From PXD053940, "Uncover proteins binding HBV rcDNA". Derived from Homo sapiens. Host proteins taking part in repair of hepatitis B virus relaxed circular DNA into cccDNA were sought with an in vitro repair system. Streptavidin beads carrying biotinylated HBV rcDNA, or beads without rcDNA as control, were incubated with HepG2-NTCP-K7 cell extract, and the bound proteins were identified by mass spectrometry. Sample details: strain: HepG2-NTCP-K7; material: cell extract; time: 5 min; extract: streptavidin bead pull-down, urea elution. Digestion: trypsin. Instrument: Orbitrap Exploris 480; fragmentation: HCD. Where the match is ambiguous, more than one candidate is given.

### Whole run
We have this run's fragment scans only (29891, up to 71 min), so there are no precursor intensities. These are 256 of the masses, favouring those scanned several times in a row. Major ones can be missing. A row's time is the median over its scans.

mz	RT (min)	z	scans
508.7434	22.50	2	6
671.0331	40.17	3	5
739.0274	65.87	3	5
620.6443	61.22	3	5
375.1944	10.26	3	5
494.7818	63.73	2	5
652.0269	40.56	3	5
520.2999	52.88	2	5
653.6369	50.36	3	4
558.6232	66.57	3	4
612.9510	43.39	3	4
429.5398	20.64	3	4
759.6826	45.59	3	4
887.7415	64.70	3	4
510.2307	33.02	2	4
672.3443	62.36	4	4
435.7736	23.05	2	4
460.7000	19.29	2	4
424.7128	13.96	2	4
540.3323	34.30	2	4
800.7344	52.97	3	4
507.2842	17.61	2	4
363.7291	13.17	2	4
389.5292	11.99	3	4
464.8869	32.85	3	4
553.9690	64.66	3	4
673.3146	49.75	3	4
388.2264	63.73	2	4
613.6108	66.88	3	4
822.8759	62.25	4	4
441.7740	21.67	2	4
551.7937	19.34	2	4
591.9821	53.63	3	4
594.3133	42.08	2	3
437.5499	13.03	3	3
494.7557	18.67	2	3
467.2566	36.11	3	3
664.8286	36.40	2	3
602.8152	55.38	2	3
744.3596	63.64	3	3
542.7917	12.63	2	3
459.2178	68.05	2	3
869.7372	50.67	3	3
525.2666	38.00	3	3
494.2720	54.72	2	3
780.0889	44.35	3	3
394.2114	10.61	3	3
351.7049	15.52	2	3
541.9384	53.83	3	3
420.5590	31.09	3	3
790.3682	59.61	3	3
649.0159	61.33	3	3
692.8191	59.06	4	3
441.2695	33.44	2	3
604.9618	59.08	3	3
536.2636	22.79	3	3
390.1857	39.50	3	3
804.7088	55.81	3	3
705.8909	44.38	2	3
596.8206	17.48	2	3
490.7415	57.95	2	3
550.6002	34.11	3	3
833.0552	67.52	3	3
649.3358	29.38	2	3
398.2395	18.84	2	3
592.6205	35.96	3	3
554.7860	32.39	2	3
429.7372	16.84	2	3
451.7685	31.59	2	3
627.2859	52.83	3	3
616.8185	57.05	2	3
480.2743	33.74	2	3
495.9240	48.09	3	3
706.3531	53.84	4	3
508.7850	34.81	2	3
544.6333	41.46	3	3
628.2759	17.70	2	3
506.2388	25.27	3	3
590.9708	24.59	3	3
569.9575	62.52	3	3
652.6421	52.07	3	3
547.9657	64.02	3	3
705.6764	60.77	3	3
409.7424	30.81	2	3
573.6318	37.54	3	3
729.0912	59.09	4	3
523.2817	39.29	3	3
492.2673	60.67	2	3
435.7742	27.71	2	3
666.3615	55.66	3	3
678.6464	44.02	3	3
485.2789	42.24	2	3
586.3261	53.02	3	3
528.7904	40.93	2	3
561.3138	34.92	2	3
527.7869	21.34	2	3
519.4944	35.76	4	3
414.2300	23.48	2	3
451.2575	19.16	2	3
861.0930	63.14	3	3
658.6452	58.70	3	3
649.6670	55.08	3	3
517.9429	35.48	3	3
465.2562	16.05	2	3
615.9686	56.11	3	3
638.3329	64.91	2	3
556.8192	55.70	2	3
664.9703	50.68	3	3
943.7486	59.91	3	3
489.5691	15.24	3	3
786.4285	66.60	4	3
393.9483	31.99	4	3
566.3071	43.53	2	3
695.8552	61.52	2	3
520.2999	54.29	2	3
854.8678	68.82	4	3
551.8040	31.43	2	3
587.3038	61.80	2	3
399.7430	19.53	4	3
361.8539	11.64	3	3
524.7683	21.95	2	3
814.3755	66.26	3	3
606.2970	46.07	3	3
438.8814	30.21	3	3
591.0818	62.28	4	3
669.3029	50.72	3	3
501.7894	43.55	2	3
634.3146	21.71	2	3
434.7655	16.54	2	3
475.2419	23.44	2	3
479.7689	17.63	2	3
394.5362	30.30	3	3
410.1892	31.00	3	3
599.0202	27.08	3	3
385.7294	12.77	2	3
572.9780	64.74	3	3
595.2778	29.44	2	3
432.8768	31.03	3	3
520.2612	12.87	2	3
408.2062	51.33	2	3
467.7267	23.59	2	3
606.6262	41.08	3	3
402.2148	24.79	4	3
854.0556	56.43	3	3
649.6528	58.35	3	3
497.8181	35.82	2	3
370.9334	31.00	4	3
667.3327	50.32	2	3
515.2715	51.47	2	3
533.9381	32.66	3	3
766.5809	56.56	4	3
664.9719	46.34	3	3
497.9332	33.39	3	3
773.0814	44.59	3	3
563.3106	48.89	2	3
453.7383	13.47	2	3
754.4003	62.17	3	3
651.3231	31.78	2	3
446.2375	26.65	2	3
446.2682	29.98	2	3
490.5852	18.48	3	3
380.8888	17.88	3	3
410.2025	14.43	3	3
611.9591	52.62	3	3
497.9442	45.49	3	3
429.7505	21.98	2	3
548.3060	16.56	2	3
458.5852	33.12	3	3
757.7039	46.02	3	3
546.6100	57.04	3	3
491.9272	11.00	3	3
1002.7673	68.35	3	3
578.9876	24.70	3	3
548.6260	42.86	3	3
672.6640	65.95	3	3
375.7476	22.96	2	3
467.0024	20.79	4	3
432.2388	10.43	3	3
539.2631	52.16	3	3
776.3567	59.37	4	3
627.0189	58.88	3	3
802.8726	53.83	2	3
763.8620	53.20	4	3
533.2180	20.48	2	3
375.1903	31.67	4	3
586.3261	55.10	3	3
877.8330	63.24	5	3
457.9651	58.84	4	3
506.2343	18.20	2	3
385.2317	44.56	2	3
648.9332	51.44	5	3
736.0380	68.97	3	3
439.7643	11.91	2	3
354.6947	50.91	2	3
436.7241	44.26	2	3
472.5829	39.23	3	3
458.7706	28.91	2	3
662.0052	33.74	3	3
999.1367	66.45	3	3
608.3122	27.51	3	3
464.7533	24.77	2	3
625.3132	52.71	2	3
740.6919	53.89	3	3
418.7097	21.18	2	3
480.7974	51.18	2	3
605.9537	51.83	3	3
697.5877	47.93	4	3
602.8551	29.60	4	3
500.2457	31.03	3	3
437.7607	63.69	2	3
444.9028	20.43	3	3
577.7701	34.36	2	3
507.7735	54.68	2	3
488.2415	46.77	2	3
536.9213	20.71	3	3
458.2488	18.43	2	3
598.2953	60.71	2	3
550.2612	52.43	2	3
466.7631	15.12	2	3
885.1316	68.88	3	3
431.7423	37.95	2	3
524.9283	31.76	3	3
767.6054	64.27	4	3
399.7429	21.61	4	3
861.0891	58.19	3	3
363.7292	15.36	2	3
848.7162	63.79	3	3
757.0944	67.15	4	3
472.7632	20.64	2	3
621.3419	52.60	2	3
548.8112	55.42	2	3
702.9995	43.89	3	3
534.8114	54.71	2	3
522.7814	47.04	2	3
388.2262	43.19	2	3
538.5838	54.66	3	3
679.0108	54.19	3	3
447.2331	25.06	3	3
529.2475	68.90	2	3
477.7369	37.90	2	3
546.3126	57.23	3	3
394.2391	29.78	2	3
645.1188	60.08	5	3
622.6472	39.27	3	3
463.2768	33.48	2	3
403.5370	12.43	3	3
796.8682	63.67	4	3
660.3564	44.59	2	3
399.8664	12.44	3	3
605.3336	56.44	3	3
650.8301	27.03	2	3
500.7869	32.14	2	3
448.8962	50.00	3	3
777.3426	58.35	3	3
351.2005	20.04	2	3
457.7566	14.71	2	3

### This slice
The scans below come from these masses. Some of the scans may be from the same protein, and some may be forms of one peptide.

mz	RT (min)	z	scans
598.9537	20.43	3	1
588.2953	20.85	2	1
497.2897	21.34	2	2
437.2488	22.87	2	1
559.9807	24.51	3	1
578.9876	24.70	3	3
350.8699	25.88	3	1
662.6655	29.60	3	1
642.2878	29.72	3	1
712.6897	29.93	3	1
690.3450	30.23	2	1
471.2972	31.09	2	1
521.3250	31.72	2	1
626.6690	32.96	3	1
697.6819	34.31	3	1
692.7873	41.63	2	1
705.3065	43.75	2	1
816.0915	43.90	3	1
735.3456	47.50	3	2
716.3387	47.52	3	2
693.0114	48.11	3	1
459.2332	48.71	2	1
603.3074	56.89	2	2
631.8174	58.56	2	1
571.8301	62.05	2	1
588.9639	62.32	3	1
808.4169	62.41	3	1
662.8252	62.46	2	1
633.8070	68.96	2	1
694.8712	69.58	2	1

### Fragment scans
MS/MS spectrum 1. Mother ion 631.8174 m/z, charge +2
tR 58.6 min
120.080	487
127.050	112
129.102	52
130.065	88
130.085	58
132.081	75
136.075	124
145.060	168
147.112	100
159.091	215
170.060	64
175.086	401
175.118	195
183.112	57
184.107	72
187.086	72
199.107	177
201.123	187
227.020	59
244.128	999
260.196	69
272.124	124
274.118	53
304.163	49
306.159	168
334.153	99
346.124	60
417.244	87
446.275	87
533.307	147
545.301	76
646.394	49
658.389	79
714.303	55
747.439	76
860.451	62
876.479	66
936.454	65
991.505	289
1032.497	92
Identified fragments: {"147.112": "y1 +K", "260.196": "y2 +I", "446.275": "y3 +W", "533.307": "y4 +S", "646.394": "y5 +I", "747.439": "y6 +T", "876.479": "y7 +E", "991.505": "y8 +D", "272.124": "b2 +[+57.0215]-DV", "129.102": "y1-H2O", "130.085": "y1-NH3", "145.060": "a1", "244.128": "a2", "183.112": "IS-H2O internal", "201.123": "IS internal", "274.118": "SW internal", "346.124": "DET internal", "159.091": "immonium W"}
Proposed peptide: [+57.0215]-DVDETISWIK
How sure: 60%
Other candidates: D[+57.0215]VDETISWIK (confidence 5%)
Positional isomers that this scan does not fully resolve.

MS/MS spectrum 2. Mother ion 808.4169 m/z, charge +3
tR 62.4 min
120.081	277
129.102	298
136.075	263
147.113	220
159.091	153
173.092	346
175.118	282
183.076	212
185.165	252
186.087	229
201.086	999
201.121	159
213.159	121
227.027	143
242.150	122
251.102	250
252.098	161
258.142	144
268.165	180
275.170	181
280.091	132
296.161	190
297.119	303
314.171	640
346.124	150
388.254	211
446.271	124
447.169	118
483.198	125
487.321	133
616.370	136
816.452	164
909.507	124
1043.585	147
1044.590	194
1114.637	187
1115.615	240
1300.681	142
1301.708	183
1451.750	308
Identified fragments: {"147.113": "y1 +K", "275.170": "y2 +Q", "388.254": "y3 +L", "487.321": "y4 +V", "616.370": "y5 +E", "909.507": "y7 +H[+57.0215]V", "1451.750": "y12", "201.086": "b2 +EA", "314.171": "b3 +I", "129.102": "y1-H2O", "258.142": "y2-NH3", "183.076": "b2-H2O", "296.161": "b3-H2O", "173.092": "a2", "185.165": "IV-CO internal", "186.087": "GQ internal", "201.121": "VT internal", "213.159": "IV internal", "242.150": "LQ internal", "346.124": "SEE internal", "447.169": "TSEE internal"}
Proposed peptide: EAIVTSEELGQDLEH[+57.0215]VEVLQK
How sure: 35%

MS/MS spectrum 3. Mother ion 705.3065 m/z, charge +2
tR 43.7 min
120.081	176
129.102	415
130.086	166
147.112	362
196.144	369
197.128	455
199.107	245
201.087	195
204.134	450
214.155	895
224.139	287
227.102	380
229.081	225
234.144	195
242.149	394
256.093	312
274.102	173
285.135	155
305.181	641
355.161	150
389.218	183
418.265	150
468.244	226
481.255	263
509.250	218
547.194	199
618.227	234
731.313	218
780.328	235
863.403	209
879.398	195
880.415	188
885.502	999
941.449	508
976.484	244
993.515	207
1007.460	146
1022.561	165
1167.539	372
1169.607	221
Identified fragments: {"147.112": "y1 +K", "234.144": "y2 +S", "780.328": "y6", "879.398": "y7 +V", "1007.460": "y8 +Q", "274.102": "b2 +[+57.0215]-DT", "129.102": "y1-H2O", "130.086": "y1-NH3", "256.093": "b2-H2O"}
Proposed peptide: [+57.0215]-DTEQVDNWMSK
How sure: 30%

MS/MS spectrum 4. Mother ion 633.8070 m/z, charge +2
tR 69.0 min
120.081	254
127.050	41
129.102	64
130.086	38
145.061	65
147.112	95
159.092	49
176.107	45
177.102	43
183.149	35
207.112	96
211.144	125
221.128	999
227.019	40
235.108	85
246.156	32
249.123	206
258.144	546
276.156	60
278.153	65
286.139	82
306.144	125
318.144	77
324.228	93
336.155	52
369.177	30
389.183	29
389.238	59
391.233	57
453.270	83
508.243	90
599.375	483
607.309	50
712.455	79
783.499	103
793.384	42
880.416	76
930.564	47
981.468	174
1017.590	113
Identified fragments: {"147.112": "y1 +K", "278.153": "y2 +M", "508.243": "y4 +TE", "607.309": "y5 +V", "793.384": "y6 +W", "880.416": "y7 +S", "981.468": "y8 +T", "286.139": "b2 +[+57.0215]-DL", "129.102": "y1-H2O", "130.086": "y1-NH3", "389.183": "y3-H2O", "369.177": "b3-H2O", "145.061": "a1", "258.144": "a2", "159.092": "immonium W"}
Proposed peptide: [+57.0215]-DLTSWVTEMK
How sure: 70%

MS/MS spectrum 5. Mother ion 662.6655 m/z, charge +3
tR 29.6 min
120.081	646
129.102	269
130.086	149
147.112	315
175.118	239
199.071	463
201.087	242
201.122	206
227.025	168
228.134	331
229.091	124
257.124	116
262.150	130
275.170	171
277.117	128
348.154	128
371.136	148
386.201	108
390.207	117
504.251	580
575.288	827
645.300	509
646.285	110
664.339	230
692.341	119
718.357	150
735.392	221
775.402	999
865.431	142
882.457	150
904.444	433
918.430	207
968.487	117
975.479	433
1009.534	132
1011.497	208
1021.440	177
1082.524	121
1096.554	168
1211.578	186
Identified fragments: {"175.118": "y1 +R", "262.150": "y2 +S", "390.207": "y3 +Q", "504.251": "y4 +N", "575.288": "y5 +A", "775.402": "y7 +LS", "904.444": "y8 +E", "975.479": "y9 +A", "228.134": "b2 +VQ", "735.392": "b6", "882.457": "b7 +F", "1011.497": "b8 +E", "1211.578": "b10 +AE", "718.357": "b6-NH3", "865.431": "b7-NH3", "201.087": "EA internal", "201.122": "LS internal", "277.117": "FE internal", "348.154": "AFE internal", "386.201": "LSAN internal", "120.081": "immonium F"}
Proposed peptide: VQK[+43.0058]HQAFEAELSANQSR
How sure: 90%

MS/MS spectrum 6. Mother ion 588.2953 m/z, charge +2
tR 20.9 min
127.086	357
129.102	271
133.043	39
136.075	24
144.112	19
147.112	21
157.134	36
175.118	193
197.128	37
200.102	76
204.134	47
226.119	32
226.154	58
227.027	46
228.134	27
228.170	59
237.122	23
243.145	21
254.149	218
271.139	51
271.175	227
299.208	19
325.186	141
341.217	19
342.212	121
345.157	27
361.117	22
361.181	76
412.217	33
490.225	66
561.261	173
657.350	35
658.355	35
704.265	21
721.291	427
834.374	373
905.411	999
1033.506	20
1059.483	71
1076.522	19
Identified fragments: {"175.118": "y1 +R", "361.181": "y3 +AD", "490.225": "y4 +E", "561.261": "y5 +A", "721.291": "y6 +C[+57.0215]", "834.374": "y7 +L", "905.411": "y8 +A", "271.175": "b2 +VK[+43.0058]", "342.212": "b3 +A", "704.265": "y6-NH3", "1059.483": "y9-NH3", "254.149": "b2-NH3", "325.186": "b3-NH3", "243.145": "K[+43.0058]A internal", "345.157": "ALC[+57.0215] internal", "361.117": "C[+57.0215]AE internal", "133.043": "immonium C(cam)"}
Proposed peptide: VK[+43.0058]ALC[+57.0215]AEADR
How sure: 75%
Other candidates: [+43.0058]-VKALC[+57.0215]AEADR (confidence 10%)
Positional isomers that this scan does not fully resolve.

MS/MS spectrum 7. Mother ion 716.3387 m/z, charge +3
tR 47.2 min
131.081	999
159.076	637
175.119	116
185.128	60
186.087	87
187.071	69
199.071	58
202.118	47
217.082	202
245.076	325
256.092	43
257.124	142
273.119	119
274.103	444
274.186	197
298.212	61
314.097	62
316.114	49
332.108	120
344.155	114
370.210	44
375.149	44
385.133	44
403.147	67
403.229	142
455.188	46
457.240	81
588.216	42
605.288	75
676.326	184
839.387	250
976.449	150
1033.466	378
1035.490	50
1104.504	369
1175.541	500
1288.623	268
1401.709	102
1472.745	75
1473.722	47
Identified fragments: {"175.119": "y1 +R", "274.186": "y2 +V", "403.229": "y3 +E", "202.118": "y3++", "605.288": "y5 +SD", "676.326": "y6 +A", "839.387": "y7 +Y", "976.449": "y8 +H", "1033.466": "y9 +G", "1104.504": "y10 +A", "1175.541": "y11 +A", "1288.623": "y12 +L", "1401.709": "y13 +L", "1472.745": "y14 +A", "159.076": "b2 +SA", "274.103": "b3 +D", "403.147": "b4 +E", "256.092": "b3-H2O", "385.133": "b4-H2O", "131.081": "a2", "375.149": "a4", "185.128": "AL internal", "186.087": "GQ internal", "187.071": "AD internal", "199.071": "ES-H2O internal", "217.082": "ES internal", "245.076": "DE internal", "257.124": "GQA internal", "273.119": "SGQ internal", "298.212": "ALL internal", "314.097": "DES-H2O internal", "316.114": "ADE internal", "332.108": "DES internal", "344.155": "SGQA internal", "370.210": "GQAL internal"}
Proposed peptide: SADESGQALLAAGHYASDEVR
How sure: 99%

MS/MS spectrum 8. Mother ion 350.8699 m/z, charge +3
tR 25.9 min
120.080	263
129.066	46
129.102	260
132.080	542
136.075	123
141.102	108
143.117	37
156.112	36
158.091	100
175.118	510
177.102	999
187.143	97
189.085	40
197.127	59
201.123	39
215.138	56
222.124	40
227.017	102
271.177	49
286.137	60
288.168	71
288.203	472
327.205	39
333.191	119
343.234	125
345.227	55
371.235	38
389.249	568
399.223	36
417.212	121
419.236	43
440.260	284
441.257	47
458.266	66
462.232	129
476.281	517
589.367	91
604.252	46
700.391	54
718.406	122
Identified fragments: {"175.118": "y1 +R", "288.203": "y2 +L", "389.249": "y3 +T", "476.281": "y4 +S", "589.367": "y5 +L", "197.127": "y5+++", "718.406": "y6 +E", "333.191": "b2 +[+57.0215]-FK", "462.232": "b3 +E", "158.091": "y1-NH3", "271.177": "y2-NH3", "371.235": "y3-H2O", "458.266": "y4-H2O", "700.391": "y6-H2O", "177.102": "a1", "187.143": "TL-CO internal", "189.085": "ST internal", "201.123": "LS internal", "215.138": "TL internal", "120.080": "immonium F"}
Proposed peptide: [+57.0215]-FKELSTLR
How sure: 70%

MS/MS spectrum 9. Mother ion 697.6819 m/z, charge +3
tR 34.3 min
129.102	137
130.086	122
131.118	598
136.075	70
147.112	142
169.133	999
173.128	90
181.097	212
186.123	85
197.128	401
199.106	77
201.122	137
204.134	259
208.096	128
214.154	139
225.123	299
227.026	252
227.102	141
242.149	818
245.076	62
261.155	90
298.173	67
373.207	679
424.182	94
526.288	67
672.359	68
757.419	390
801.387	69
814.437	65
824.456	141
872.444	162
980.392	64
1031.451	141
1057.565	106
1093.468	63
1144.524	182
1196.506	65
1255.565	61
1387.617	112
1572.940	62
Identified fragments: {"147.112": "y1 +K", "204.134": "y2 +G", "757.419": "y7", "872.444": "y8 +D", "1057.565": "y9 +K[+57.0215]", "242.149": "b2 +LQ", "129.102": "y1-H2O", "130.086": "y1-NH3", "186.123": "y2-H2O", "225.123": "b2-NH3", "214.154": "a2", "136.075": "immonium Y"}
Proposed peptide: LQIASDENYK[+57.0215]DPTNLQGK
How sure: 40%

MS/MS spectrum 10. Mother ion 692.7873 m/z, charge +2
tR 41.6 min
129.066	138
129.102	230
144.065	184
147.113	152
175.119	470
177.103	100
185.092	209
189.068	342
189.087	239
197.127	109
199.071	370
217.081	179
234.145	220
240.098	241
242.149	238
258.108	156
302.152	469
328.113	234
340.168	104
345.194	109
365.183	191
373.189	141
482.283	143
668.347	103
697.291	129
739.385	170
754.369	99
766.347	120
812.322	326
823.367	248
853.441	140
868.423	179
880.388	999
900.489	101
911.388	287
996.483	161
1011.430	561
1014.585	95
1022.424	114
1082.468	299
Identified fragments: {"147.113": "y1 +K", "234.145": "y2 +S", "365.183": "y3 +M", "697.291": "y5 +NW[+31.9898]", "812.322": "y6 +D", "911.388": "y7 +V", "217.081": "b2 +DT", "129.102": "y1-H2O", "1022.424": "y8-NH3", "199.071": "b2-H2O", "328.113": "b3-H2O", "189.087": "a2"}
Proposed peptide: DTEQVDNW[+31.9898]MSK
How sure: 85%

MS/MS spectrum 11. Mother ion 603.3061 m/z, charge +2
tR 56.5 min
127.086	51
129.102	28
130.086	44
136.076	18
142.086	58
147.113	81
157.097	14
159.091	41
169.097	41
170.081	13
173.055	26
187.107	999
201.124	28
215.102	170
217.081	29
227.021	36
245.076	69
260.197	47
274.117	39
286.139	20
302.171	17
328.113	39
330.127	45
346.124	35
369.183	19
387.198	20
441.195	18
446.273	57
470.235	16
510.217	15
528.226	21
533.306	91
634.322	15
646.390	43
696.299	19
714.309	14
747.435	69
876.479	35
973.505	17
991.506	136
Identified fragments: {"147.113": "y1 +K", "260.197": "y2 +I", "446.273": "y3 +W", "533.306": "y4 +S", "646.390": "y5 +I", "747.435": "y6 +T", "876.479": "y7 +E", "991.506": "y8 +D", "215.102": "b2 +DV", "330.127": "b3 +D", "129.102": "y1-H2O", "130.086": "y1-NH3", "973.505": "y8-H2O", "187.107": "a2", "201.124": "IS internal", "217.081": "DE-CO internal", "245.076": "DE internal", "274.117": "SW internal", "302.171": "TIS internal", "328.113": "DET-H2O internal", "346.124": "DET internal", "159.091": "immonium W"}
Proposed peptide: DVDETISWIK
How sure: 99%

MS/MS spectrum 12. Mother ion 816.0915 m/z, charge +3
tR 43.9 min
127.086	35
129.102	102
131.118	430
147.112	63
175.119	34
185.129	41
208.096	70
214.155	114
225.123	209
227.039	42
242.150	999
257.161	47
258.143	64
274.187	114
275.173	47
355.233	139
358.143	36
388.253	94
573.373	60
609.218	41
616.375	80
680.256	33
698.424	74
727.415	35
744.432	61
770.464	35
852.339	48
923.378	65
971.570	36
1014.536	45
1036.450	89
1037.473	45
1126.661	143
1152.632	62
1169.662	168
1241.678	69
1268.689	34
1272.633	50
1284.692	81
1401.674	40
Identified fragments: {"147.112": "y1 +K", "275.173": "y2 +Q", "388.253": "y3 +L", "616.375": "y5 +GK[+43.0058]", "744.432": "y6 +Q", "971.570": "y8 +NL", "1169.662": "y10 +PT", "1284.692": "y11 +D", "242.150": "b2 +LQ", "355.233": "b3 +I", "129.102": "y1-H2O", "257.161": "y2-H2O", "258.143": "y2-NH3", "727.415": "y6-NH3", "1152.632": "y10-NH3", "225.123": "b2-NH3", "214.155": "a2", "185.129": "IA internal"}
Proposed peptide: LQIASDENYKDPTNLQGK[+43.0058]LQK
How sure: 85%

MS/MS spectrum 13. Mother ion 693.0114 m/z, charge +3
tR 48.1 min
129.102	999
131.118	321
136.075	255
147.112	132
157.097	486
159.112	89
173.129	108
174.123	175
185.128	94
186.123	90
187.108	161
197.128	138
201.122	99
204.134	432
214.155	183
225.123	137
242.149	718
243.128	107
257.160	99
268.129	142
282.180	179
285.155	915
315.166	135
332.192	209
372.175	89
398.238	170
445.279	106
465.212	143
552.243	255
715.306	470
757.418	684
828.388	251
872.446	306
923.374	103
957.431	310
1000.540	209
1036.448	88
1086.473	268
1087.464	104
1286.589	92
Identified fragments: {"147.112": "y1 +K", "204.134": "y2 +G", "332.192": "y3 +Q", "445.279": "y4 +L", "757.418": "y7 +PTN", "872.446": "y8 +D", "1000.540": "y9 +K", "157.097": "b1 +[+43.0058]-L", "285.155": "b2 +Q", "398.238": "b3 +I", "186.123": "y2-H2O", "187.108": "y2-NH3", "315.166": "y3-NH3", "268.129": "b2-NH3", "129.102": "a1", "257.160": "a2", "185.128": "IA internal", "214.155": "QI-CO internal", "242.149": "QI internal", "136.075": "immonium Y"}
Proposed peptide: [+43.0058]-LQIASDENYKDPTNLQGK
How sure: 85%

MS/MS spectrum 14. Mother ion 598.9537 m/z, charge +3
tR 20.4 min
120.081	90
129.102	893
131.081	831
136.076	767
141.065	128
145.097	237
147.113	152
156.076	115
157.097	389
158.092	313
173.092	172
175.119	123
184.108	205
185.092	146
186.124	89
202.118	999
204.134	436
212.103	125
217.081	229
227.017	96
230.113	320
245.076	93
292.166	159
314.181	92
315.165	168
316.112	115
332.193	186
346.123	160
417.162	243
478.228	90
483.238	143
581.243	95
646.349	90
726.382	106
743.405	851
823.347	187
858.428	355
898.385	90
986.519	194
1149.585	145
Identified fragments: {"147.113": "y1 +K", "204.134": "y2 +G", "332.193": "y3 +Q", "646.349": "y6 +SNL", "743.405": "y7 +P", "858.428": "y8 +D", "986.519": "y9 +K", "1149.585": "y10 +Y", "230.113": "b2 +[+57.0215]-TA", "129.102": "y1-H2O", "186.124": "y2-H2O", "314.181": "y3-H2O", "315.165": "y3-NH3", "726.382": "y7-NH3", "212.103": "b2-H2O", "131.081": "a1", "202.118": "a2", "145.097": "AT-CO internal", "157.097": "PS-CO internal", "173.092": "AT internal", "185.092": "PS internal", "217.081": "TD internal", "245.076": "DE internal", "292.166": "YK internal", "316.112": "DEA internal", "346.123": "TDE internal", "417.162": "ATDE internal", "478.228": "AYKD internal", "136.076": "immonium Y"}
Proposed peptide: [+57.0215]-TATDEAYKDPSNLQGK
How sure: 75%

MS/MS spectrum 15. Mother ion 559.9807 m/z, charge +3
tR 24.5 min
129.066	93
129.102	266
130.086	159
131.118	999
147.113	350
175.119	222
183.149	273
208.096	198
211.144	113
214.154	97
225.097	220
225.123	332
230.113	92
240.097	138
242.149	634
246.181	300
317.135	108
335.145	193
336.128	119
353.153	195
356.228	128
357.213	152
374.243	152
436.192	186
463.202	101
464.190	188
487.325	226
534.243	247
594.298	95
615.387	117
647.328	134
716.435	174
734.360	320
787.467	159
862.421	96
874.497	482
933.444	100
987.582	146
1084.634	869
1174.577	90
Identified fragments: {"147.113": "y1 +K", "246.181": "y2 +V", "374.243": "y3 +Q", "487.325": "y4 +I", "615.387": "y5 +Q", "716.435": "y6 +T", "787.467": "y7 +A", "874.497": "y8 +S", "987.582": "y9 +L", "1084.634": "y10 +P", "242.149": "b2 +LQ", "594.298": "b5 +QSH", "129.102": "y1-H2O", "130.086": "y1-NH3", "356.228": "y3-H2O", "357.213": "y3-NH3", "225.123": "b2-NH3", "1174.577": "b11-NH3", "214.154": "a2", "183.149": "PL-CO internal", "211.144": "PL internal", "225.097": "SH internal", "230.113": "TQ internal", "335.145": "QSH-H2O internal", "353.153": "QSH internal"}
Proposed peptide: LQQSHPLSATQIQVK
How sure: 99%

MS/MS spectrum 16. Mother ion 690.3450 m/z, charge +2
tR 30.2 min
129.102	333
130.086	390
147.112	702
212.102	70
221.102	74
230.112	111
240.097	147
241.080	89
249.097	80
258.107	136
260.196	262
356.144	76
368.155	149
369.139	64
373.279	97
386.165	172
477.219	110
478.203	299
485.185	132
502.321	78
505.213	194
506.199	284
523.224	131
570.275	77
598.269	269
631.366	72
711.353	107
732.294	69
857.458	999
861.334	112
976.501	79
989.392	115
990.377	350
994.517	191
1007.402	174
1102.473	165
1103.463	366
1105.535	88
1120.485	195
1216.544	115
Identified fragments: {"147.112": "y1 +K", "260.196": "y2 +I", "373.279": "y3 +L", "502.321": "y4 +E", "631.366": "y5 +E", "857.458": "y7 +PE", "994.517": "y8 +H", "258.107": "b2 +QE", "386.165": "b3 +Q", "523.224": "b4 +H", "1007.402": "b8", "1120.485": "b9 +L", "129.102": "y1-H2O", "130.086": "y1-NH3", "976.501": "y8-H2O", "240.097": "b2-H2O", "241.080": "b2-NH3", "368.155": "b3-H2O", "369.139": "b3-NH3", "505.213": "b4-H2O", "506.199": "b4-NH3", "732.294": "b6-NH3", "861.334": "b7-NH3", "989.392": "b8-H2O", "990.377": "b8-NH3", "1102.473": "b9-H2O", "1103.463": "b9-NH3", "1216.544": "b10-NH3", "230.112": "a2", "356.144": "PEE internal", "485.185": "PEEE internal", "598.269": "PEEEL internal", "711.353": "PEEELI internal"}
Proposed peptide: QEQHPEEELIK
How sure: 99%

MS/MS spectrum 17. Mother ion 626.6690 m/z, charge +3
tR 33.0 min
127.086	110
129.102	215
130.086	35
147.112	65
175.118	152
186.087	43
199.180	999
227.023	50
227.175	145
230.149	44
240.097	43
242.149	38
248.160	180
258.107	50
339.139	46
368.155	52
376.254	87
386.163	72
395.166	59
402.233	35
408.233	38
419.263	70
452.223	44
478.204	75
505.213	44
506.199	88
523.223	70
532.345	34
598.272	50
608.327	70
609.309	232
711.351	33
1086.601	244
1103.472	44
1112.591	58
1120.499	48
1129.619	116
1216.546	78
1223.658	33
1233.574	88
Identified fragments: {"147.112": "y1 +K", "248.160": "y2 +T", "419.263": "y3 +K[+43.0058]", "532.345": "y4 +I", "1129.619": "y9", "227.175": "b2 +LI", "1233.574": "b10", "129.102": "y1-H2O", "130.086": "y1-NH3", "230.149": "y2-H2O", "402.233": "y3-NH3", "1112.591": "y9-NH3", "1216.546": "b10-NH3", "199.180": "a2", "240.097": "QE-H2O internal", "242.149": "IQ internal", "258.107": "QE internal", "395.166": "EQH internal", "523.223": "QEQH internal", "598.272": "PEEEL internal", "711.351": "PEEELI internal"}
Proposed peptide: LIQEQHPEEELIK[+43.0058]TK
How sure: 90%

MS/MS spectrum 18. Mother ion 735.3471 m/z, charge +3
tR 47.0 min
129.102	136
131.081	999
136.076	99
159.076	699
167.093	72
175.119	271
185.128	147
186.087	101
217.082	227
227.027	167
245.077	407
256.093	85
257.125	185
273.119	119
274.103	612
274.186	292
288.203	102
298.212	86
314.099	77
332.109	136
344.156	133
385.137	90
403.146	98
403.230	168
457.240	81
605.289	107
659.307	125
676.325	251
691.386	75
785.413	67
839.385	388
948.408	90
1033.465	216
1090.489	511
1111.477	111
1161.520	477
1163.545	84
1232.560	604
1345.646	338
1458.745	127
Relative to scan 7, this peptide measures about 57.03 Da heavier. Shared peaks include that scan's b3, b4, y1, y2, y3, y5, y6 and y7. Shifted by that mass: that scan's y8 to 1033.465, y9 to 1090.489, y10 to 1161.520, y11 to 1232.560, y12 to 1345.646.
Identified fragments: {"175.119": "y1 +R", "274.186": "y2 +V", "403.230": "y3 +E", "605.289": "y5 +SD", "676.325": "y6 +A", "839.385": "y7 +Y", "1033.465": "y8 +H[+57.0215]", "1090.489": "y9 +G", "1161.520": "y10 +A", "1232.560": "y11 +A", "1345.646": "y12 +L", "1458.745": "y13 +L", "159.076": "b2 +SA", "274.103": "b3 +D", "403.146": "b4 +E", "256.093": "b3-H2O", "385.137": "b4-H2O", "131.081": "a2", "185.128": "AL internal", "186.087": "GQ internal", "217.082": "ES internal", "245.077": "DE internal", "257.125": "GQA internal", "273.119": "SGQ internal", "298.212": "ALL internal", "314.099": "DES-H2O internal", "332.109": "DES internal", "344.156": "SGQA internal", "136.076": "immonium Y"}
Proposed peptide: SADESGQALLAAGH[+57.0215]YASDEVR
How sure: 90%

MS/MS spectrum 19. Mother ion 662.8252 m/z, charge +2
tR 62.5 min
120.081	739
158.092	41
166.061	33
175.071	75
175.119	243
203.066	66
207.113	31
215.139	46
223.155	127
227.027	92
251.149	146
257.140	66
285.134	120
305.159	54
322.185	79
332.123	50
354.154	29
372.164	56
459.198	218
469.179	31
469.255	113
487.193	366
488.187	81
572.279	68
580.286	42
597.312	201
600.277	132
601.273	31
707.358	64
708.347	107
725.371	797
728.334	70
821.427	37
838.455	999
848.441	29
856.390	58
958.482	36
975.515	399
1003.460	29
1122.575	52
Identified fragments: {"175.119": "y1 +R", "322.185": "y2 +F", "469.255": "y3 +F", "597.312": "y4 +Q", "725.371": "y5 +Q", "838.455": "y6 +L", "975.515": "y7 +H", "1122.575": "y8 +F", "203.066": "b2 +DS", "487.193": "b4 +FH", "600.277": "b5 +L", "728.334": "b6 +Q", "856.390": "b7 +Q", "1003.460": "b8 +F", "158.092": "y1-NH3", "305.159": "y2-NH3", "580.286": "y4-NH3", "708.347": "y5-NH3", "821.427": "y6-NH3", "958.482": "y7-NH3", "332.123": "b3-H2O", "469.179": "b4-H2O", "175.071": "a2", "459.198": "a4", "572.279": "a5", "223.155": "HL-CO internal", "251.149": "HL internal", "257.140": "FH-CO internal", "285.134": "FH internal", "354.154": "SFH-H2O internal", "372.164": "SFH internal", "120.081": "immonium F"}
Proposed peptide: DSFHLQQFFR
How sure: 99%

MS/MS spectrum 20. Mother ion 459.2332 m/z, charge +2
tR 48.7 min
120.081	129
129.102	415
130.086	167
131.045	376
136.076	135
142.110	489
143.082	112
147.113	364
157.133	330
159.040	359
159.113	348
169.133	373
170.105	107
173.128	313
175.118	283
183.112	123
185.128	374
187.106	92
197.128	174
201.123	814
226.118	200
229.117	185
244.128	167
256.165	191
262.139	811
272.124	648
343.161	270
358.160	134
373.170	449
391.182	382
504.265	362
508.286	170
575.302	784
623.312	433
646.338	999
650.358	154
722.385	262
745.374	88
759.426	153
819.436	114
Identified fragments: {"147.113": "y1 +K", "262.139": "y2 +D", "391.182": "y3 +E", "504.265": "y4 +L", "575.302": "y5 +A", "646.338": "y6 +A", "759.426": "y7 +L", "159.040": "b1 +[+43.0058]-D", "272.124": "b2 +L", "343.161": "b3 +A", "129.102": "y1-H2O", "130.086": "y1-NH3", "373.170": "y3-H2O", "131.045": "a1", "244.128": "a2", "143.082": "AA internal", "157.133": "LA-CO internal", "185.128": "LA internal", "256.165": "LAA internal", "358.160": "LED internal"}
Proposed peptide: [+43.0058]-DLAALEDK
How sure: 90%

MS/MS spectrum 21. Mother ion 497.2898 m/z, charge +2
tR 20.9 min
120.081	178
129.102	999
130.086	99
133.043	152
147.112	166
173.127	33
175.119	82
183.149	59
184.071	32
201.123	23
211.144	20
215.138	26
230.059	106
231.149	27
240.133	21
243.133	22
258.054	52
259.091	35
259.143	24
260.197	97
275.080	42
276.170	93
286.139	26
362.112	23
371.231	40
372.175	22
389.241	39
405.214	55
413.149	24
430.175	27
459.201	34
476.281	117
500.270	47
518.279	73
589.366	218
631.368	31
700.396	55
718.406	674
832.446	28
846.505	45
Identified fragments: {"175.119": "y1 +R", "476.281": "y4 +STL", "589.366": "y5 +L", "718.406": "y6 +E", "846.505": "y7 +K", "276.170": "b2 +FK", "405.214": "b3 +E", "700.396": "y6-H2O", "259.143": "b2-NH3", "371.231": "KEL internal", "120.081": "immonium F"}
Proposed peptide: FKELSTLR
How sure: 98%
Another precursor seems to contribute: C[+57.0215]NSLEEIK/2 at m/z 496.74, with y1 147.112, y2 260.197, b2 275.080, b3 362.112, y3 389.241, y4 518.279, y5 631.368, y7 832.446

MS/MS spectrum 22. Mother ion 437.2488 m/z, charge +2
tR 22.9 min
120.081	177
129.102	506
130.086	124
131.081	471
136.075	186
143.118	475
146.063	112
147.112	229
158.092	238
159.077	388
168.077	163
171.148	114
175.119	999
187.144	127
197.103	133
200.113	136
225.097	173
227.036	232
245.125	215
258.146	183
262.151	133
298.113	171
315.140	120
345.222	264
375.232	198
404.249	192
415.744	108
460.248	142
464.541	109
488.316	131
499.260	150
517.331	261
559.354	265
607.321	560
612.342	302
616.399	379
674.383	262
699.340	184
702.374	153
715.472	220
Identified fragments: {"175.119": "y1 +R", "262.151": "y2 +S", "375.232": "y3 +L", "488.316": "y4 +L", "559.354": "y5 +A", "674.383": "y6 +D", "200.113": "b1 +[+43.0058]-R", "315.140": "b2 +D", "499.260": "b4 +AL", "612.342": "b5 +L", "158.092": "y1-NH3", "245.125": "y2-NH3", "298.113": "b2-NH3"}
Proposed peptide: [+43.0058]-RDALLSR
How sure: 90%

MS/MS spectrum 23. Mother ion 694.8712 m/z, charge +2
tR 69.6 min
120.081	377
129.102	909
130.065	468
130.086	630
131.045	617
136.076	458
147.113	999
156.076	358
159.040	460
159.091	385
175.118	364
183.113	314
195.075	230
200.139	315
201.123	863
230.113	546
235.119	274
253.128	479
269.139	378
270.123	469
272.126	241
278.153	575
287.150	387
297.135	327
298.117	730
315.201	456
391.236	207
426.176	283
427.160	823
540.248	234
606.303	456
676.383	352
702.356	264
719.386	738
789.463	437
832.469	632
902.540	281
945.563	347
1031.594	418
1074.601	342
Identified fragments: {"175.118": "y1 +R", "606.303": "y4 +EK[+43.0058]M", "719.386": "y5 +L", "832.469": "y6 +L", "945.563": "y7 +L", "1074.601": "y8 +E", "702.356": "y5-NH3", "297.135": "b2-H2O", "298.117": "b2-NH3", "426.176": "b3-H2O", "427.160": "b3-NH3", "540.248": "b4-NH3", "287.150": "a2", "159.091": "immonium W"}
Proposed peptide: QWELLLEK[+43.0058]MR
How sure: 90%

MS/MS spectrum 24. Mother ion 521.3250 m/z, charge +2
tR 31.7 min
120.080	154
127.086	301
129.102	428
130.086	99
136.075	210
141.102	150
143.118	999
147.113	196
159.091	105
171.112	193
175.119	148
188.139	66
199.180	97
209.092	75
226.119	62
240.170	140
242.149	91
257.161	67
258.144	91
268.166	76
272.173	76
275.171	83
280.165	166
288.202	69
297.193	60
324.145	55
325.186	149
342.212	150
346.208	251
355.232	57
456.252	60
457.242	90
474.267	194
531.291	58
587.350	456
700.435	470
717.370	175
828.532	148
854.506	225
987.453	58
Identified fragments: {"147.113": "y1 +K", "275.171": "y2 +Q", "346.208": "y3 +A", "474.267": "y4 +Q", "587.350": "y5 +L", "700.435": "y6 +L", "171.112": "b2 +GI", "342.212": "b3 +K[+43.0058]", "129.102": "y1-H2O", "130.086": "y1-NH3", "257.161": "y2-H2O", "258.144": "y2-NH3", "456.252": "y4-H2O", "457.242": "y4-NH3", "854.506": "y7-NH3", "325.186": "b3-NH3", "143.118": "a2", "242.149": "LQ internal", "355.232": "LLQ internal"}
Proposed peptide: GIK[+43.0058]LLQAQK
How sure: 80%
Other candidates: [+43.0058]-GIKLLQAQK (confidence 10%)
Positional isomers that this scan does not fully resolve.

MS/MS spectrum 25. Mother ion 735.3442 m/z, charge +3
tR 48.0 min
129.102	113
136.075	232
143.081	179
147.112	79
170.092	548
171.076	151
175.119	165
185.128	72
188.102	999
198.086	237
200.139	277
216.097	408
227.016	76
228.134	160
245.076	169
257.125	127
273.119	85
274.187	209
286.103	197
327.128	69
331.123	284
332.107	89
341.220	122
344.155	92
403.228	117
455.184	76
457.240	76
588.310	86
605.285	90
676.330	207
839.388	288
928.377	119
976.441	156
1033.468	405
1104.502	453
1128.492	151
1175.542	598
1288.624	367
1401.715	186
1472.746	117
The same precursor as scan 18. A modification may sit on another residue here, which would move the fragments between the two sites. The peaks in common include scan 18's y1, y2, y3, y5, y6 and y7.
Identified fragments: {"175.119": "y1 +R", "274.187": "y2 +V", "403.228": "y3 +E", "605.285": "y5 +SD", "676.330": "y6 +A", "839.388": "y7 +Y", "976.441": "y8 +H", "1033.468": "y9 +G", "1104.502": "y10 +A", "1175.542": "y11 +A", "1288.624": "y12 +L", "1401.715": "y13 +L", "1472.746": "y14 +A", "216.097": "b2 +[+57.0215]-SA", "331.123": "b3 +D", "198.086": "b2-H2O", "188.102": "a2", "143.081": "AA internal", "185.128": "AL internal", "245.076": "DE internal", "257.125": "GQA internal", "273.119": "SGQ internal", "332.107": "DES internal", "344.155": "SGQA internal", "136.075": "immonium Y"}
Proposed peptide: [+57.0215]-SADESGQALLAAGHYASDEVR
How sure: 75%

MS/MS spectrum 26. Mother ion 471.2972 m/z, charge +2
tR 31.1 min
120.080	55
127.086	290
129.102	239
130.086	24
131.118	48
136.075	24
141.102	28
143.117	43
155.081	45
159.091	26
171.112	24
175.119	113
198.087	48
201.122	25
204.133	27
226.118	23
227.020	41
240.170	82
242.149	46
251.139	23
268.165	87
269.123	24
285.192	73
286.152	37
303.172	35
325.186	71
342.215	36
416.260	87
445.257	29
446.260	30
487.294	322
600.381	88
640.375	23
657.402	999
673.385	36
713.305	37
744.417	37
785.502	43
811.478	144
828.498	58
Identified fragments: {"175.119": "y1 +R", "303.172": "y2 +Q", "416.260": "y3 +L", "487.294": "y4 +A", "600.381": "y5 +L", "657.402": "y6 +G", "828.498": "y7 +K[+43.0058]", "285.192": "b2 +LK[+43.0058]", "342.215": "b3 +G", "286.152": "y2-NH3", "640.375": "y6-NH3", "811.478": "y7-NH3", "268.165": "b2-NH3", "325.186": "b3-NH3", "143.117": "GL-CO internal", "171.112": "GL internal", "242.149": "LQ internal"}
Proposed peptide: LK[+43.0058]GLALQR
How sure: 75%
Other candidates: [+43.0058]-LKGLALQR (confidence 15%)
Positional isomers that this scan does not fully resolve.

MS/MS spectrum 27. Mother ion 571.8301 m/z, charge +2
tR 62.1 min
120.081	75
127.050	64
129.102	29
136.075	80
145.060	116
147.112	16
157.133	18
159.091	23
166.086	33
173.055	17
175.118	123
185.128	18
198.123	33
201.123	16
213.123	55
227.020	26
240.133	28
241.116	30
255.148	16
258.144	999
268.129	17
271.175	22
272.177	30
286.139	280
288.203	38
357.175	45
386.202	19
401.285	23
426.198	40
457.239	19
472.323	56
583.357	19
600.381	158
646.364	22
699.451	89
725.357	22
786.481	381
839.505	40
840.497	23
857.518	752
Identified fragments: {"175.118": "y1 +R", "288.203": "y2 +L", "401.285": "y3 +L", "472.323": "y4 +A", "600.381": "y5 +Q", "699.451": "y6 +V", "786.481": "y7 +S", "857.518": "y8 +A", "173.055": "b1 +[+57.0215]-D", "286.139": "b2 +L", "357.175": "b3 +A", "271.175": "y2-NH3", "583.357": "y5-NH3", "839.505": "y8-H2O", "840.497": "y8-NH3", "268.129": "b2-H2O", "426.198": "b4-H2O", "145.060": "a1", "258.144": "a2", "157.133": "LA-CO internal", "185.128": "LA internal", "386.202": "ASVQ internal"}
Proposed peptide: [+57.0215]-DLASVQALLR
How sure: 75%
Other candidates: D[+57.0215]LASVQALLR (confidence 10%)
Positional isomers that this scan does not fully resolve.

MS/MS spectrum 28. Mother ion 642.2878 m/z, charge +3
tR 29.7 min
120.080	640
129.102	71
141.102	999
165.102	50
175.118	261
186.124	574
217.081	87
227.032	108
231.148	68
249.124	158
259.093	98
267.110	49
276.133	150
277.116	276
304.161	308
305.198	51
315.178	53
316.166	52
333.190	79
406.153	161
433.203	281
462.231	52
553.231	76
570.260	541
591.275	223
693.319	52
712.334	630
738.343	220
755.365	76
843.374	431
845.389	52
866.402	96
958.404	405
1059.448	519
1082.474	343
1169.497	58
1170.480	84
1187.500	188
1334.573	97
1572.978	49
Identified fragments: {"175.118": "y1 +R", "304.161": "y2 +E", "433.203": "y3 +E", "570.260": "y4 +H", "712.334": "y6 +AA", "843.374": "y7 +M", "958.404": "y8 +D", "1059.448": "y9 +T", "1187.500": "y10 +Q", "1334.573": "y11 +F", "186.124": "b1 +[+57.0215]-K", "333.190": "b2 +F", "462.231": "b3 +E", "591.275": "b4 +E", "738.343": "b5 +F", "866.402": "b6 +Q", "1082.474": "b8 +TD", "553.231": "y4-NH3", "1169.497": "y10-H2O", "1170.480": "y10-NH3", "315.178": "b2-H2O", "316.166": "b2-NH3", "305.198": "a2", "217.081": "TD internal", "249.124": "FE-CO internal", "259.093": "EE internal", "267.110": "HE internal", "276.133": "FQ internal", "277.116": "FE internal", "120.080": "immonium F"}
Proposed peptide: [+57.0215]-KFEEFQTDMAAHEER
How sure: 90%

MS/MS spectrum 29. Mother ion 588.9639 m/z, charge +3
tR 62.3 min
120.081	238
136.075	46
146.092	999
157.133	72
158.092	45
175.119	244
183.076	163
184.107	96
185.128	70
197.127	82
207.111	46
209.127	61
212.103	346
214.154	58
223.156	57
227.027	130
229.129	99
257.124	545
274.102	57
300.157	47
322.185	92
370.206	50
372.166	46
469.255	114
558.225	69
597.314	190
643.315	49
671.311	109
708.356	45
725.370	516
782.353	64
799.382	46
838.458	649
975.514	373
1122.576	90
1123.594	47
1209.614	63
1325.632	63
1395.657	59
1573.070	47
Relative to scan 19, this peptide measures about 440.23 Da heavier. Shared peaks include scan 19's y1, y2, y3, y4, y5, y6, y7 and y8.
Identified fragments: {"175.119": "y1 +R", "322.185": "y2 +F", "469.255": "y3 +F", "597.314": "y4 +Q", "725.370": "y5 +Q", "838.458": "y6 +L", "975.514": "y7 +H", "1122.576": "y8 +F", "1209.614": "y9 +S", "257.124": "b2 +[+57.0215]-AQ", "370.206": "b3 +L", "158.092": "y1-NH3", "229.129": "a2", "157.133": "LA-CO internal", "185.128": "LA internal", "274.102": "ADS internal", "300.157": "LAD internal", "372.166": "SFH internal", "120.081": "immonium F"}
Proposed peptide: [+57.0215]-AQLADSFHLQQFFR
How sure: 75%

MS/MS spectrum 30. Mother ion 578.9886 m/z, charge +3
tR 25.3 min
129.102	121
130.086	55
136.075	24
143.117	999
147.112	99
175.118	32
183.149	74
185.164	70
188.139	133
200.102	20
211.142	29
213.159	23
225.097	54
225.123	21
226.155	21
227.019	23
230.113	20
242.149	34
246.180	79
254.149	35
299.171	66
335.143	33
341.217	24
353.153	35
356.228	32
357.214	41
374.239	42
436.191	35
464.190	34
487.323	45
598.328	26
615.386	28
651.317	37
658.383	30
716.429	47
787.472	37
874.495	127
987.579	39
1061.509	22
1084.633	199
Against scan 15, this peptide measures about 57.02 Da heavier. Recurring here: that scan's y3, y4, y5, y6, y7, y8, y9 and y10. Shifted by that mass: that scan's b2 to 299.171, b5 to 651.317.
Identified fragments: {"147.112": "y1 +K", "246.180": "y2 +V", "374.239": "y3 +Q", "487.323": "y4 +I", "615.386": "y5 +Q", "716.429": "y6 +T", "787.472": "y7 +A", "874.495": "y8 +S", "987.579": "y9 +L", "1084.633": "y10 +P", "299.171": "b2 +[+57.0215]-LQ", "651.317": "b5 +QSH", "129.102": "y1-H2O", "130.086": "y1-NH3", "356.228": "y3-H2O", "357.214": "y3-NH3", "143.117": "a1", "183.149": "PL-CO internal", "211.142": "PL internal", "225.097": "SH internal", "230.113": "TQ internal", "242.149": "QI internal", "335.143": "QSH-H2O internal", "341.217": "IQV internal", "353.153": "QSH internal"}
Proposed peptide: [+57.0215]-LQQSHPLSATQIQVK
How sure: 55%
Other candidates: LQQSH[+57.0215]PLSATQIQVK (confidence 15%)
Positional isomers that this scan does not fully resolve.

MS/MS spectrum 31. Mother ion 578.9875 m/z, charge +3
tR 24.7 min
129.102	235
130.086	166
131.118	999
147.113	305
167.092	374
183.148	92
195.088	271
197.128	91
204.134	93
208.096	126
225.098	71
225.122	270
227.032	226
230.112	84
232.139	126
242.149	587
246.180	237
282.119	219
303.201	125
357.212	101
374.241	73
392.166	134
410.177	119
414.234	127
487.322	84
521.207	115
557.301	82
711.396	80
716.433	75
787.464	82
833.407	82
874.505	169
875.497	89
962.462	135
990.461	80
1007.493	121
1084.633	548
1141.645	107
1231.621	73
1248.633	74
Compared with scan 15, the neutral mass is about 57.02 Da heavier. Shared peaks include scan 15's y1, y2, y3, y4, y6, y7, y8 and y10.
Identified fragments: {"147.113": "y1 +K", "246.180": "y2 +V", "374.241": "y3 +Q", "487.322": "y4 +I", "716.433": "y6 +TQ", "787.464": "y7 +A", "874.505": "y8 +S", "1084.633": "y10 +PL", "242.149": "b2 +LQ", "1248.633": "b11", "129.102": "y1-H2O", "130.086": "y1-NH3", "357.212": "y3-NH3", "225.122": "b2-NH3", "392.166": "QSH[+57.0215]-H2O internal", "410.177": "QSH[+57.0215] internal", "414.234": "ATQI internal"}
Proposed peptide: LQQSH[+57.0215]PLSATQIQVK
How sure: 70%

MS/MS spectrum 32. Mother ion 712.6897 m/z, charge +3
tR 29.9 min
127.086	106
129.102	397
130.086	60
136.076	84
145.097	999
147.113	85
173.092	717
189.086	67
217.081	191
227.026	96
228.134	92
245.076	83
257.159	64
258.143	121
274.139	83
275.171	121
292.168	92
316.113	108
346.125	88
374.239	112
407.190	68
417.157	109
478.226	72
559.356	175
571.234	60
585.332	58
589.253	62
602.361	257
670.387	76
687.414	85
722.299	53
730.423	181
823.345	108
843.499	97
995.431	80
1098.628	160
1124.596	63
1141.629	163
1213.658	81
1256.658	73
Identified fragments: {"147.113": "y1 +K", "275.171": "y2 +Q", "374.239": "y3 +V", "602.361": "y5 +GK[+43.0058]", "730.423": "y6 +Q", "843.499": "y7 +L", "1141.629": "y10 +PSN", "1256.658": "y11 +D", "173.092": "b2 +TA", "274.139": "b3 +T", "995.431": "b9", "129.102": "y1-H2O", "130.086": "y1-NH3", "257.159": "y2-H2O", "258.143": "y2-NH3", "585.332": "y5-NH3", "1124.596": "y10-NH3", "571.234": "b6-H2O", "145.097": "a2", "189.086": "TD-CO internal", "217.081": "TD internal", "228.134": "NL internal", "245.076": "DE internal", "292.168": "YK internal", "316.113": "DEA internal", "346.125": "TDE internal", "407.190": "YKD internal", "478.226": "AYKD internal", "136.076": "immonium Y"}
Proposed peptide: TATDEAYKDPSNLQGK[+43.0058]VQK
How sure: 85%

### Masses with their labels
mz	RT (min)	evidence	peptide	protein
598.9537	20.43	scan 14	[+57.0215]-TATDEAYKDPSNLQGK (uncertain)	SPTAN1, if the peptide is right
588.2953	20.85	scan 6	VK[+43.0058]ALC[+57.0215]AEADR (site uncertain)	SPTAN1
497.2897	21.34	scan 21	FKELSTLR	SPTAN1
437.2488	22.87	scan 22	[+43.0058]-RDALLSR	SPTAN1
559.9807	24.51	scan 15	LQQSHPLSATQIQVK	SPTAN1
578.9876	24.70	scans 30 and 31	LQQSH[+57.0215]PLSATQIQVK (uncertain)	SPTAN1, if the peptide is right
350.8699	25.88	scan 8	[+57.0215]-FKELSTLR (uncertain)	SPTAN1, if the peptide is right
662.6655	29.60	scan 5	VQK[+43.0058]HQAFEAELSANQSR	SPTAN1
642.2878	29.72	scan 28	[+57.0215]-KFEEFQTDMAAHEER	SPTAN1
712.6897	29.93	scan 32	TATDEAYKDPSNLQGK[+43.0058]VQK	SPTAN1
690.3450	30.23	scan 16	QEQHPEEELIK	SPTAN1
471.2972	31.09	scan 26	LK[+43.0058]GLALQR (site uncertain)	SPTAN1
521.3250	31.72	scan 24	GIK[+43.0058]LLQAQK (site uncertain)	SPTAN1
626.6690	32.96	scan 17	LIQEQHPEEELIK[+43.0058]TK	SPTAN1
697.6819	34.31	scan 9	LQIASDENYK[+57.0215]DPTNLQGK (only a guess)	SPTAN1, if the peptide is right
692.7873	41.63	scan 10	DTEQVDNW[+31.9898]MSK	SPTAN1
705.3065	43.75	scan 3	[+57.0215]-DTEQVDNWMSK (only a guess)	SPTAN1, if the peptide is right
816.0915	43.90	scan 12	LQIASDENYKDPTNLQGK[+43.0058]LQK	SPTAN1
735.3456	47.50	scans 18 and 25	SADESGQALLAAGH[+57.0215]YASDEVR	SPTAN1
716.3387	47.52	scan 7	SADESGQALLAAGHYASDEVR	SPTAN1
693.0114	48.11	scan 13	[+43.0058]-LQIASDENYKDPTNLQGK	SPTAN1
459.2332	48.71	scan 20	[+43.0058]-DLAALEDK	SPTAN1
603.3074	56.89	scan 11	DVDETISWIK	SPTAN1
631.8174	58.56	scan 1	[+57.0215]-DVDETISWIK (uncertain)	SPTAN1, if the peptide is right
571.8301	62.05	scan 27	[+57.0215]-DLASVQALLR (site uncertain)	SPTAN1
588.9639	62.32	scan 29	[+57.0215]-AQLADSFHLQQFFR (uncertain)	SPTAN1, if the peptide is right
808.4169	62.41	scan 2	EAIVTSEELGQDLEH[+57.0215]VEVLQK (only a guess)	SPTAN1, if the peptide is right
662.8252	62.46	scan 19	DSFHLQQFFR	SPTAN1
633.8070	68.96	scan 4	[+57.0215]-DLTSWVTEMK (uncertain)	SPTAN1, if the peptide is right
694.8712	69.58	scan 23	QWELLLEK[+43.0058]MR	SPTAN1

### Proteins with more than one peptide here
- Scans 5, 6, 7, 10, 11, 12, 13, 15, 16, 17, 18, 19, 20, 21, 22, 23, 24, 26, 27, 28 and 32: 20 peptides of Spectrin alpha chain, non-erythrocytic 1 (SPTAN1, Q13813). These scans cover residues 29-36, 64-84, 130-139, 142-150, 190-204, 215-229, 240-247, 263-272, 286-295, 303-335, 419-439, 475-485, 548-554, 571-580 and 595-627 of its 2472 residues. Scans 1, 2, 3, 4, 8, 9, 14, 25, 29, 30 and 31 may belong here too.